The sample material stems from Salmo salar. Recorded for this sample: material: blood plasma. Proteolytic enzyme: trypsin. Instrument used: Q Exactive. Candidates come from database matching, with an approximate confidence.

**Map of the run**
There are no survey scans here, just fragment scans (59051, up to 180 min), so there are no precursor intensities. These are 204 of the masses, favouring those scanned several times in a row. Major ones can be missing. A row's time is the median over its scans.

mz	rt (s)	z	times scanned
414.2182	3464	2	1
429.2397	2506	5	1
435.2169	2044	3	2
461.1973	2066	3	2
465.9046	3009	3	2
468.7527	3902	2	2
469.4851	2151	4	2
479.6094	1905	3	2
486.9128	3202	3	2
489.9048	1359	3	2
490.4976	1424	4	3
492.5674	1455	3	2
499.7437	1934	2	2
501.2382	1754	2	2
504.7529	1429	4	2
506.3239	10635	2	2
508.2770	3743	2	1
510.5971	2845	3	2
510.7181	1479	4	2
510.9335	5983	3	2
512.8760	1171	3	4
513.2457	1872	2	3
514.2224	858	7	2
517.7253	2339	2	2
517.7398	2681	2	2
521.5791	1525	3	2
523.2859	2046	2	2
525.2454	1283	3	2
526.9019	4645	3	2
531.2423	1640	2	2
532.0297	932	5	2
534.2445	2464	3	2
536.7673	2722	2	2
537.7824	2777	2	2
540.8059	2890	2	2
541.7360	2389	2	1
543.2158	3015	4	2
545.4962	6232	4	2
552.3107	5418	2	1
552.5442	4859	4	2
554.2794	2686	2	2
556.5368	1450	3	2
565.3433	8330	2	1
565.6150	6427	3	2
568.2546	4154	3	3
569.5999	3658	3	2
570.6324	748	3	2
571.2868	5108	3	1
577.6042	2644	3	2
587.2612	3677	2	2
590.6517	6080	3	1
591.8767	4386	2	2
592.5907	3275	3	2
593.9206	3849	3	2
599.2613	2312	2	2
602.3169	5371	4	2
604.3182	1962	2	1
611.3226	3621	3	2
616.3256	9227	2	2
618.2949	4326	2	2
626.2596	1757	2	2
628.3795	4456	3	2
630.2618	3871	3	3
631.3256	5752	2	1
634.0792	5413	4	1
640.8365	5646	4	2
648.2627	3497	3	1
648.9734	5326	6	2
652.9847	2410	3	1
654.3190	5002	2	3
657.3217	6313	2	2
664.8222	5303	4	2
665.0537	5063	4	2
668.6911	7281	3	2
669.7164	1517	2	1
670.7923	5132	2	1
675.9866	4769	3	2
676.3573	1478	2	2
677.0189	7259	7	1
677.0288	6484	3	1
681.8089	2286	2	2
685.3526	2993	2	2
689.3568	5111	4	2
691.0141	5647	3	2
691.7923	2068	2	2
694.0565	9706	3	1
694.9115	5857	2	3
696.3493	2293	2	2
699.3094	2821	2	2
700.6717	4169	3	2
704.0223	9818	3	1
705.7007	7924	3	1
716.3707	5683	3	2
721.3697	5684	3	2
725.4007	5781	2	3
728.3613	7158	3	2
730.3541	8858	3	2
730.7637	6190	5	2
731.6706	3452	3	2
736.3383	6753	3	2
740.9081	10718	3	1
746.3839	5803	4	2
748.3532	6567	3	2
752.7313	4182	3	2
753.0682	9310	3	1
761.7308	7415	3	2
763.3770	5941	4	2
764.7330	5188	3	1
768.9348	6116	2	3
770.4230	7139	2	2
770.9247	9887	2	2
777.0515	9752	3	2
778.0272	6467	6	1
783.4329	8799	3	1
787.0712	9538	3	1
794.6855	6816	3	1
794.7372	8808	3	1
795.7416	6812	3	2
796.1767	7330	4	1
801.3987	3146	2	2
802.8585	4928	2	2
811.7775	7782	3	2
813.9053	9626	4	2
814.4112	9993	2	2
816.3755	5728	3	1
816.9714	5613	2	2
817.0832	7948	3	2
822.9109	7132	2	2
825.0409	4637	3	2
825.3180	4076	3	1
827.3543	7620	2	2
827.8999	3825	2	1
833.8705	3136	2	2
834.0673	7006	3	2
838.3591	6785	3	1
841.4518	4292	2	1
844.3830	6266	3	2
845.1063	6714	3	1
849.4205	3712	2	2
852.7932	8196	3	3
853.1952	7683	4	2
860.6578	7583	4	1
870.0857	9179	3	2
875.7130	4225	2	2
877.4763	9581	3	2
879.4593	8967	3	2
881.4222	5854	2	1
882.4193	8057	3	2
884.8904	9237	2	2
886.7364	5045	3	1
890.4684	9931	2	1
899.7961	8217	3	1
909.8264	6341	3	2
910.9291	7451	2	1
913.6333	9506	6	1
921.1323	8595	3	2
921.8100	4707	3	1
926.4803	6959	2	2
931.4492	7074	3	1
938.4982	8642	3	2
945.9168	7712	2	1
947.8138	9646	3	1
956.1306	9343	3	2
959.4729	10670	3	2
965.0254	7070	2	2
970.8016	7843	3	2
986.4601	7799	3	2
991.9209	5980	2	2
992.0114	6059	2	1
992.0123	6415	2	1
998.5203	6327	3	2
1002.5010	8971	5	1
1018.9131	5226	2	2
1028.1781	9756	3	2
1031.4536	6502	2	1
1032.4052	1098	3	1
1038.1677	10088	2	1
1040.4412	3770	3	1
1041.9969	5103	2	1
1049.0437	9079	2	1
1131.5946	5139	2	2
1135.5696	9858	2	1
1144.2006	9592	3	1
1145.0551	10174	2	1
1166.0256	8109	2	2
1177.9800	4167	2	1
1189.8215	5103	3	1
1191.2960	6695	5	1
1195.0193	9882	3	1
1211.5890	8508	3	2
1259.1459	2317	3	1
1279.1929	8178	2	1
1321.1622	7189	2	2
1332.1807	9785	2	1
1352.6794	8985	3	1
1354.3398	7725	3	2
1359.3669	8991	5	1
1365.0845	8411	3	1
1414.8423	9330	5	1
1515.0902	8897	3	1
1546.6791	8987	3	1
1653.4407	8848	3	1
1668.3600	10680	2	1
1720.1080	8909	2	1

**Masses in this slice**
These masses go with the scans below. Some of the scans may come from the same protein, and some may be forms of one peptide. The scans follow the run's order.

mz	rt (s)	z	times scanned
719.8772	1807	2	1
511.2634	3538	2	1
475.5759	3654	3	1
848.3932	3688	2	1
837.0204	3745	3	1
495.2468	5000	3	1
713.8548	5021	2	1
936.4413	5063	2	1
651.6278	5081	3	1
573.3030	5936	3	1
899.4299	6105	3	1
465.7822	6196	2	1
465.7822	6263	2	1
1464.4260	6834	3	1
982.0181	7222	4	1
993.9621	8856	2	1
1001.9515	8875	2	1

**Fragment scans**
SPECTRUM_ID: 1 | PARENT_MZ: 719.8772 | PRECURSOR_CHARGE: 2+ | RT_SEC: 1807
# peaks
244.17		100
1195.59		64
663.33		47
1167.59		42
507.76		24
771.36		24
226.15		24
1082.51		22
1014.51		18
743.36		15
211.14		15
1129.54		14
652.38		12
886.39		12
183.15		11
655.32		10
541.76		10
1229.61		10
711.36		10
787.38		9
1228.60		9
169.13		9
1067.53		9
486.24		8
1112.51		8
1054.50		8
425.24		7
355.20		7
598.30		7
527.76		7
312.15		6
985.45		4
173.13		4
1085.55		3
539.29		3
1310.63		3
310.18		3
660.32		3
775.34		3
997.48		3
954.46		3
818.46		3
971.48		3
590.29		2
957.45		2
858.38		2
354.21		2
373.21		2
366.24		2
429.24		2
What each peak is:
183.15,a2
211.14,b2
226.15,y2-H2O
244.17,y2
312.15,int PVD
354.21,y3-H2O
355.20,y3-NH3
425.24,b4
429.24,y4
507.76,y9^2
539.29,int PVDAR
598.30,b11^2
652.38,b6
663.33,y12^2
711.36,precursor-NH3^2
787.38,y7
997.48,y9-NH3
1014.51,y9
1067.53,b10
1112.51,y10-NH3
1129.54,y10
1167.59,a11
1195.59,b11
1228.60,y11
1229.61,y11 isotope
Top hit: LPVDARPC[Carbamidomethyl]TGQPK
Certainty: near certain, 99%

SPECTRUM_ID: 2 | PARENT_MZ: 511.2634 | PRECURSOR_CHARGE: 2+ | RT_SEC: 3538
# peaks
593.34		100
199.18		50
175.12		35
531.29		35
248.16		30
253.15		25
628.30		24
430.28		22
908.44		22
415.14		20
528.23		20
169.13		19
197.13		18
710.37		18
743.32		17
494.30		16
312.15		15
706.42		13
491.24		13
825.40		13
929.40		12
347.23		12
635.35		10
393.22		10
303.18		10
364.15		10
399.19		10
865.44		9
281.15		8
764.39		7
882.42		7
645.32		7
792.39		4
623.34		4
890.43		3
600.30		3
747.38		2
What each peak is:
169.13,a2
197.13,b2
248.16,y2
312.15,b3
347.23,y3
364.15,int SEF
399.19,b4
494.30,y4
528.23,b5
623.34,y5
710.37,y6
825.40,y7
882.42,y8
Top hit: [Delta:H(2)C(2)]-IGDSEFVTK
Certainty: very likely, 85%
Other possibilities: other - long shot, 15%

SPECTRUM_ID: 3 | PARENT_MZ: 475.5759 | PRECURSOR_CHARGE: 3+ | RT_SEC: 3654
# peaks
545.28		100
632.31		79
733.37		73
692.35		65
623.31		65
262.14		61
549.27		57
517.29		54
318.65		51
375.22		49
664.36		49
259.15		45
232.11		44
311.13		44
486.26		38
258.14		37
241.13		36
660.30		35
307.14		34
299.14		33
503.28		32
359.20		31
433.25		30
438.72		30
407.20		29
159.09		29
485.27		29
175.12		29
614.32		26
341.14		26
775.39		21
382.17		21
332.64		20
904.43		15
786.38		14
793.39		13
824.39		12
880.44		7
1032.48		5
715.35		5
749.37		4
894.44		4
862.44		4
What each peak is:
159.09,Imm-W
241.13,b2-NH3
262.14,y2
359.20,b3
375.22,y3
485.27,y4-H2O
503.28,y4
517.29,a4
545.28,b4
614.32,y5-H2O
692.35,b5
733.37,y6
775.39,b6-H2O
793.39,b6
880.44,y7
904.43,b7-H2O
1032.48,b8-H2O
Top hit: TRTWFTEQLDK
Certainty: near certain, 99%

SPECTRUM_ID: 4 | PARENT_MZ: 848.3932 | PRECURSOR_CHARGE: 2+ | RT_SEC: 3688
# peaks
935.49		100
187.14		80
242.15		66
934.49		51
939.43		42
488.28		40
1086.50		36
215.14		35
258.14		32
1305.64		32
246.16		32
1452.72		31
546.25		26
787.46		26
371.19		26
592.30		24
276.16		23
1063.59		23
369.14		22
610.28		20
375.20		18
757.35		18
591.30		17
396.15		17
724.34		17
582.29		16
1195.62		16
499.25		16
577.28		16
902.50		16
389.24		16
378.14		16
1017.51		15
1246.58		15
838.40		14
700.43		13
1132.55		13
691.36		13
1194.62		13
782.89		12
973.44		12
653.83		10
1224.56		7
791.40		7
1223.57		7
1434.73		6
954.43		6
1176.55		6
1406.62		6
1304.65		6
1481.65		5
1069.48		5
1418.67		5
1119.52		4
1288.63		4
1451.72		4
What each peak is:
187.14,a2
215.14,b2
378.14,int EEH-H2O
396.15,int EEH
577.28,y5
582.29,a5
610.28,b5
724.34,y6
757.35,b6
838.40,y7
939.43,y8
954.43,b8-H2O
1069.48,y9-NH3
1086.50,y9
1119.52,b9
1176.55,b10
1223.57,y10
1224.56,y10 isotope
1481.65,y12
Top hit: TIEEHFTNFGNQMK
Certainty: near certain, 99%

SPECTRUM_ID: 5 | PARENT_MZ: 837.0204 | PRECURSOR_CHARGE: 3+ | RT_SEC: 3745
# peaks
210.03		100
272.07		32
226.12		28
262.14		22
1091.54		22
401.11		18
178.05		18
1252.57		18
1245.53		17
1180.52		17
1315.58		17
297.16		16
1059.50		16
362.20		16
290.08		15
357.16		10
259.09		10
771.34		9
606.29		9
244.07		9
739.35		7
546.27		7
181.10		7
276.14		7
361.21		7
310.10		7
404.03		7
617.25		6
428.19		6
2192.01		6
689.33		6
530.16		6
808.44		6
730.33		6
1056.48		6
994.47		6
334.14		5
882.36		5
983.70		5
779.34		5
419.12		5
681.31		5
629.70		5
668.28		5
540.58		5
What each peak is:
272.07,b2-H2O
290.08,b2
334.14,int GEF
362.20,y3
401.11,b3-H2O
419.12,b3
530.16,b4-H2O
546.27,y10^2
617.25,int PGEGEF
1091.54,y10
Top hit: EC[Carbamidomethyl]EEYC[Carbamidomethyl]GVM[Oxidation]KDPGEGEFLKTN as its M+1 isotope
Certainty: very likely, 90%

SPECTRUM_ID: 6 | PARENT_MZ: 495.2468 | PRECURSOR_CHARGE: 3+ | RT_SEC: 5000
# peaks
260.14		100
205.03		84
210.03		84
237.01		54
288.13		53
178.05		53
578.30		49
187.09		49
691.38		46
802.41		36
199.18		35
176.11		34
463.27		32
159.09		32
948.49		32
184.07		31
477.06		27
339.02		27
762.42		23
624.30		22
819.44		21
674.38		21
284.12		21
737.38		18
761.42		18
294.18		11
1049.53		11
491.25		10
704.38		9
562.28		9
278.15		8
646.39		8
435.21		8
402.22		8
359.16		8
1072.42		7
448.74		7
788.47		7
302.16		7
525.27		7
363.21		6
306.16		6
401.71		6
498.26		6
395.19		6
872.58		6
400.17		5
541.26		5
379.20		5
What each peak is:
159.09,Imm-W
260.14,a2
278.15,y2
288.13,b2
359.16,int TEQ
401.71,y6-NH3^2
435.21,b3
463.27,y3
525.27,y8^2
578.30,y4
691.38,y5
802.41,y6-NH3
819.44,y6
948.49,y7
1049.53,y8
Top hit: TWFTEQLDK[Carbamidomethyl]MK
Certainty: likely, 75%
Other possibilities: other - long shot, 25%

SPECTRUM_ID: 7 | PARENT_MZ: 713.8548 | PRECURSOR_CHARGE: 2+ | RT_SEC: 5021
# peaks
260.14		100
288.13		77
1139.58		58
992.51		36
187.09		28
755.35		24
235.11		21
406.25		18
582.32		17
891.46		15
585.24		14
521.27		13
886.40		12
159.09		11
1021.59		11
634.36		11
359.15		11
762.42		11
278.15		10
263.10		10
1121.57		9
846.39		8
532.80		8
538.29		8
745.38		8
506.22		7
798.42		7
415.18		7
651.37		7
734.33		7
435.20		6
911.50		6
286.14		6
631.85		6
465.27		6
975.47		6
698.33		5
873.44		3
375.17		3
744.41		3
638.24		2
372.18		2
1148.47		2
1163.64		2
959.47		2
What each peak is:
159.09,Imm-W
260.14,a2
278.15,y2
288.13,b2
359.15,int TEQ
375.17,int DKM
406.25,y3
435.20,b3
506.22,int FTEQ
521.27,y4
634.36,y5
744.41,y6-H2O
762.42,y6
873.44,y7-H2O
891.46,y7
992.51,y8
1121.57,y9-H2O
1139.58,y9
Top hit: TWFTEQLDKMK
Certainty: near certain, 99%

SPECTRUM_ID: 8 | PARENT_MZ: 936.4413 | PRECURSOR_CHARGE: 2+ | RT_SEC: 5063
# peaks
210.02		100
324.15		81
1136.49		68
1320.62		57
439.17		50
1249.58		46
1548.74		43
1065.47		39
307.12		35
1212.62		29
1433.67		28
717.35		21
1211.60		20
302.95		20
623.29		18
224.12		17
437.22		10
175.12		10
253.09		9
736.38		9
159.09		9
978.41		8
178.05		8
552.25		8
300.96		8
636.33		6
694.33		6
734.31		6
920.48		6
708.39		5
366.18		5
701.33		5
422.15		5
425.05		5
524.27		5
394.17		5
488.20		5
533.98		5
What each peak is:
159.09,Imm-W
175.12,y1
253.09,int HD
324.15,b2
366.18,int HDI
437.22,int HDIA
439.17,b3
552.25,b4
623.29,b5
717.35,y5
736.38,b6
978.41,y7
1065.47,y8
1136.49,y9
1249.58,y10
1320.62,y11
1548.74,y13
Top hit: WHDIAIASTC[Carbamidomethyl]PWMQR
Certainty: near certain, 99%

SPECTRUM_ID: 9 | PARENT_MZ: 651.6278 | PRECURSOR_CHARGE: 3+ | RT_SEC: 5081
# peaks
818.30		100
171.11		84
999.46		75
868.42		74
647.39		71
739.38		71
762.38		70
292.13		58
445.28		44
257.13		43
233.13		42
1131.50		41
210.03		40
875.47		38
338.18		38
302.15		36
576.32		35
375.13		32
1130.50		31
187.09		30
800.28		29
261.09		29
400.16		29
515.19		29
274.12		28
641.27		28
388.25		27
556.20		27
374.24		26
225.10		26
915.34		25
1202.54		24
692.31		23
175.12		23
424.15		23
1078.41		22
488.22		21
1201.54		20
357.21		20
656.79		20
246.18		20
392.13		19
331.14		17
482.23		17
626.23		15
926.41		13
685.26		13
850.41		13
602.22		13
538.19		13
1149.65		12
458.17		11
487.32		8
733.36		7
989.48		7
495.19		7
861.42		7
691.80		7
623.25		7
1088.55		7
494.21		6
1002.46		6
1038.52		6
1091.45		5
What each peak is:
375.13,int DC[Carbamidomethyl]V
388.25,y3
400.16,b3
458.17,b8^2
487.32,y4
488.22,int IDC[Carbamidomethyl]V
515.19,b4
602.22,b5
685.26,b6-H2O
762.38,y6
800.28,b7-H2O
818.30,b7
875.47,y7
915.34,b8
1038.52,y8
1078.41,b9
Top hit: DFHDSTDPYIDC[Carbamidomethyl]VLQK
Certainty: near certain, 99%

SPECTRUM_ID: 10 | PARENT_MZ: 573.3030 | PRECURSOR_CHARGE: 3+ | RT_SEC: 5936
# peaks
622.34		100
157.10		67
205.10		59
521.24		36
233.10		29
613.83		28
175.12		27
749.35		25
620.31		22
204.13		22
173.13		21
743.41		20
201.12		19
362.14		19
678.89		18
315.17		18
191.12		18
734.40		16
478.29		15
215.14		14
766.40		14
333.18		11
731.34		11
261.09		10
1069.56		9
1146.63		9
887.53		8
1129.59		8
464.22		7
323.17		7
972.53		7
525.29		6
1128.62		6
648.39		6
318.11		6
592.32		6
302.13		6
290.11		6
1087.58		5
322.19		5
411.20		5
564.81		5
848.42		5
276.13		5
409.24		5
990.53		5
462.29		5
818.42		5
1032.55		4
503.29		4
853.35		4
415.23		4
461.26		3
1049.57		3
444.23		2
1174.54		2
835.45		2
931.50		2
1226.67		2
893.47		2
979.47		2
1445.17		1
What each peak is:
175.12,y1
205.10,a2
215.14,int TI
233.10,b2
261.09,int ME
362.14,b3
409.24,int LPPT
461.26,y3-NH3
478.29,y3
525.29,y8^2
564.81,y9-H2O^2
613.83,y10-NH3^2
622.34,y10^2
678.89,y11^2
734.40,y12-H2O^2
743.41,y12^2
818.42,y6-NH3
835.45,y6
931.50,y7-NH3
1032.55,y8-NH3
1049.57,y8
1128.62,y9-H2O
1129.59,y9-NH3
1146.63,y9
Top hit: TMELPPTILEDFRR
Certainty: near certain, 99%
Looks chimeric with: AFGYSVDMVEVGMEGK (3+, m/z 573.60): y2 204.13, b3 276.13, y3 333.18, y4 464.22, y5 521.24, y6 620.31, y7 749.35, y8 848.42

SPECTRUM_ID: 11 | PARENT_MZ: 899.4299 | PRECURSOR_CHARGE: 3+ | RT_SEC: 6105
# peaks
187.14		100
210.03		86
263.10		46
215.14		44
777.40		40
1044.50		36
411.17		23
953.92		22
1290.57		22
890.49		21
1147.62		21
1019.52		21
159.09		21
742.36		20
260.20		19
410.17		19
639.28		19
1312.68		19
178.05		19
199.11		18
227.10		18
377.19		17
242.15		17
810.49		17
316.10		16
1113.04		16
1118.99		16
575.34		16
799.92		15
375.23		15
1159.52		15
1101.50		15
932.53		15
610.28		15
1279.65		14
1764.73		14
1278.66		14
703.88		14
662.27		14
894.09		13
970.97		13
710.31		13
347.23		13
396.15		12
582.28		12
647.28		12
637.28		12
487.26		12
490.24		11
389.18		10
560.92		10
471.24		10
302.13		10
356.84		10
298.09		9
What each peak is:
187.14,a2
215.14,b2
347.23,y3
389.18,int MKE
396.15,int EEH
575.34,y5
582.28,a5
610.28,b5
637.28,b11-NH3^2
777.40,y7
890.49,y8
1019.52,y9
1101.50,b9-H2O
1118.99,b19^2
1147.62,y10
1159.52,b10-NH3
1278.66,y11
1279.65,y11 isotope
1290.57,b11
Top hit: TIEEHFTNFGNQMKELSDDLTVK
Certainty: near certain, 99%

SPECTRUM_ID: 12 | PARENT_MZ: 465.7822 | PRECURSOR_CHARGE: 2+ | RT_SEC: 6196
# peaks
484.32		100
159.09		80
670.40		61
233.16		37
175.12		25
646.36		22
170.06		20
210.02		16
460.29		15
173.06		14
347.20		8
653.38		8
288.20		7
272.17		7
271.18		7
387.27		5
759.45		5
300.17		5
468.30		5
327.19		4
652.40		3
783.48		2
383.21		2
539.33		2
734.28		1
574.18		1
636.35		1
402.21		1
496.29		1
What each peak is:
159.09,Imm-W
175.12,y1
233.16,a2
271.18,y2-NH3
272.17,int LW-CO
288.20,y2
300.17,int LW
327.19,y5-NH3^2
383.21,int WPV
387.27,y3
484.32,y4
496.29,int LWPV
653.38,y5-NH3
670.40,y5
783.48,y6
Top hit: FLWPVLR
Certainty: near certain, 99%

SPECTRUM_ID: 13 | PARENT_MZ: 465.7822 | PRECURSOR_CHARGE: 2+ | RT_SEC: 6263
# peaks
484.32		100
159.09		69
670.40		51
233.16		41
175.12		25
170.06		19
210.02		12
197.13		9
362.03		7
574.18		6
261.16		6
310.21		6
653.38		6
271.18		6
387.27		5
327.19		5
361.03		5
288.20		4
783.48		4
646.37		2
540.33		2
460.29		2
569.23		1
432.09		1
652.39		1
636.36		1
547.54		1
The same precursor as scan 12. Recurring here: scan 12's y1, y2, y3, y4, y5 and y6.
What each peak is:
159.09,Imm-W
175.12,y1
197.13,int PV
233.16,a2
261.16,b2
271.18,y2-NH3
288.20,y2
310.21,int PVL
327.19,y5-NH3^2
387.27,y3
484.32,y4
653.38,y5-NH3
670.40,y5
783.48,y6
Top hit: FLWPVLR
Certainty: near certain, 99%

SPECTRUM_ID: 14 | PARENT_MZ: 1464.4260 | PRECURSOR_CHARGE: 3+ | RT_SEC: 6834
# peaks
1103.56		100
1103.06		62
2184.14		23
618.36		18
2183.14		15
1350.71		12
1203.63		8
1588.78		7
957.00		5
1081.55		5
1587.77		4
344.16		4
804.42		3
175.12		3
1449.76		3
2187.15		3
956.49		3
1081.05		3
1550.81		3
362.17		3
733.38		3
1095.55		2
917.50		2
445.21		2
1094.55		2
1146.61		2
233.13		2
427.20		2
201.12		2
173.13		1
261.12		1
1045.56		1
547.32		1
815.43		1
What each peak is:
175.12,y1
733.38,b6
1203.63,y10
1449.76,y12
Top hit: YTNLIQGWQNRYFVLDPELGQLQYFVHEHGKSQKPR as its M+2 isotope
Certainty: toss-up, 50%
Other possibilities: other - toss-up, 50%

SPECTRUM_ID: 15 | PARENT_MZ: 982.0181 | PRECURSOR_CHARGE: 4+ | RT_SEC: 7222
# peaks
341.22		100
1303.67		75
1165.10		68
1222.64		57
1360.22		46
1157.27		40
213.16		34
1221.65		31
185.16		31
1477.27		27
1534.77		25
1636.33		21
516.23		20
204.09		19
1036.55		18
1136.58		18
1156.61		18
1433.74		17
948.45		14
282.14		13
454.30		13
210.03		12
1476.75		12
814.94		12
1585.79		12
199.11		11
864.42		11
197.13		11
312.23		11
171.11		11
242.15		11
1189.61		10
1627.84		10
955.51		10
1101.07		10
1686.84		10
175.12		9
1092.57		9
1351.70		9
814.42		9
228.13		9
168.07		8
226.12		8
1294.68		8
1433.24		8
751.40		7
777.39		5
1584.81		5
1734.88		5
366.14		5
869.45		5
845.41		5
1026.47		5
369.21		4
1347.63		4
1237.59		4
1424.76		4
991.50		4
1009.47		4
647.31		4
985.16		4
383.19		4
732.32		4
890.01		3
What each peak is:
175.12,y1
228.13,b2
282.14,int PSP
341.22,b3
369.21,int LPAS
454.30,b4
1157.27,y30^3
1424.76,y25-NH3^2
1433.74,y12-NH3
1534.77,b27^2
Top hit: NLILPSPYC[Carbamidomethyl]RGWGVLPASKSYITEFAFFLLLGHR as its M+2 isotope
Certainty: toss-up, 40%
Other possibilities: other - toss-up, 60%

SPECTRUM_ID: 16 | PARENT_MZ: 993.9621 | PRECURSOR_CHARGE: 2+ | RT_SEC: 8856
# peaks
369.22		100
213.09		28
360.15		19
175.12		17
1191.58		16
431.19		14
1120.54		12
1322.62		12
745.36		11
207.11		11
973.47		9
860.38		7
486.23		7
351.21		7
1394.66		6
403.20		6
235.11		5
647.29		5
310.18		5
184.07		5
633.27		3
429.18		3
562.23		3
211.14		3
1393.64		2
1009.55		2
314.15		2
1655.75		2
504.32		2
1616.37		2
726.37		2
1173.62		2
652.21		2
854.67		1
What each peak is:
175.12,y1
207.11,a2
213.09,int PD
235.11,b2
314.15,b3-H2O
351.21,y3-H2O
360.15,int FPD
369.22,y3
429.18,b4-H2O
431.19,int PDFA
562.23,int PDFAM
633.27,int PDFAMA
647.29,b6-H2O
745.36,y6
860.38,y7
973.47,y8
1120.54,y9
1191.58,y10
1322.62,y11
1393.64,y12
1655.75,y14
Top hit: SFPDFAMAFLDFNDPPR
Certainty: very likely, 90%

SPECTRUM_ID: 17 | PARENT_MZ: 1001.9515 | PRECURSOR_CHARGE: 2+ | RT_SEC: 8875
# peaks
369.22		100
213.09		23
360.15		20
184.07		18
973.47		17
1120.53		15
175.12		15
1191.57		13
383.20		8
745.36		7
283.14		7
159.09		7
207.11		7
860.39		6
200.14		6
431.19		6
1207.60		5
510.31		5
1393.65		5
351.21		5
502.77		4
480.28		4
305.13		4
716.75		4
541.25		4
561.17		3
Against scan 16, the neutral mass is about 15.98 Da heavier. Shared peaks include that scan's y1, y3, y6, y7, y8, y9 and y10.
What each peak is:
175.12,y1
207.11,a2
213.09,int PD
351.21,y3-H2O
360.15,int FPD
369.22,y3
431.19,int PDFA
745.36,y6
860.39,y7
973.47,y8
1120.53,y9
1191.57,y10
Top hit: SFPDFAM[Oxidation]AFLDFNDPPR
Certainty: very likely, 90%

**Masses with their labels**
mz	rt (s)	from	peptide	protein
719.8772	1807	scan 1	LPVDARPC[Carbamidomethyl]TGQPK	Protein AMBP (A0A1S3LTS1)
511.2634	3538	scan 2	[Delta:H(2)C(2)]-IGDSEFVTK	apoc1
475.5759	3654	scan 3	TRTWFTEQLDK	apoc1
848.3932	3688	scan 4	TIEEHFTNFGNQMK	apoc1
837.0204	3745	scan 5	EC[Carbamidomethyl]EEYC[Carbamidomethyl]GVM[Oxidation]KDPGEGEFLKTN as its M+1 isotope	Protein AMBP (A0A1S3LTS1)
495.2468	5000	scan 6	TWFTEQLDK[Carbamidomethyl]MK (uncertain)	apoc1, if the peptide is right
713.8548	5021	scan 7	TWFTEQLDKMK	apoc1
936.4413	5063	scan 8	WHDIAIASTC[Carbamidomethyl]PWMQR	Protein AMBP (A0A1S3LTS1)
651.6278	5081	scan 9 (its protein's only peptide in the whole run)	DFHDSTDPYIDC[Carbamidomethyl]VLQK	Retinoic acid receptor responder protein 2 (A0ABM3EH65) (rests on one peptide)
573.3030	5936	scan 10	TMELPPTILEDFRR	Protein AMBP (A0A1S3LTS1)
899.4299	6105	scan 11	TIEEHFTNFGNQMKELSDDLTVK	apoc1
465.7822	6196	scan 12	FLWPVLR	Inter-alpha-trypsin inhibitor heavy chain H3 isoform X1 (A0A1S3L906)
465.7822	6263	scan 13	FLWPVLR	Inter-alpha-trypsin inhibitor heavy chain H3 isoform X1 (A0A1S3L906)
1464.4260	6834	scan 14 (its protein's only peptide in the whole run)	YTNLIQGWQNRYFVLDPELGQLQYFVHEHGKSQKPR as its M+2 isotope (uncertain)	Oxysterol-binding protein (A0A1S3M2P4), if the peptide is right (rests on one peptide)
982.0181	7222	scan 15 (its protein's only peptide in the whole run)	NLILPSPYC[Carbamidomethyl]RGWGVLPASKSYITEFAFFLLLGHR as its M+2 isotope (only a guess)	Nucleoside diphosphate kinase (A0A1S3R5N6), if the peptide is right (rests on one peptide)
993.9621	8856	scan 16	SFPDFAMAFLDFNDPPR	Inter-alpha-trypsin inhibitor heavy chain H3 isoform X1 (A0A1S3L906)
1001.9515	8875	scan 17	SFPDFAM[Oxidation]AFLDFNDPPR	Inter-alpha-trypsin inhibitor heavy chain H3 isoform X1 (A0A1S3L906)

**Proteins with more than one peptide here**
- Scans 1, 5, 8 and 10: 4 peptides of Protein AMBP (LOC100136563, A0A1S3LTS1). These scans cover residues 43-57, 153-166, 293-305 and 336-356 of its 356 residues.
- Scans 2, 3, 4, 7 and 11: 5 peptides of Apolipoprotein C-I (apoc1, A0A1S3N6L4). These scans cover residues 26-48 and 56-77 of its 87 residues. Scan 6 may belong here too.
- Scans 12, 13, 16 and 17: 2 peptides of Inter-alpha-trypsin inhibitor heavy chain H3 isoform X1 (LOC106565161, A0A1S3L906). These scans cover residues 669-685 and 825-831 of its 908 residues.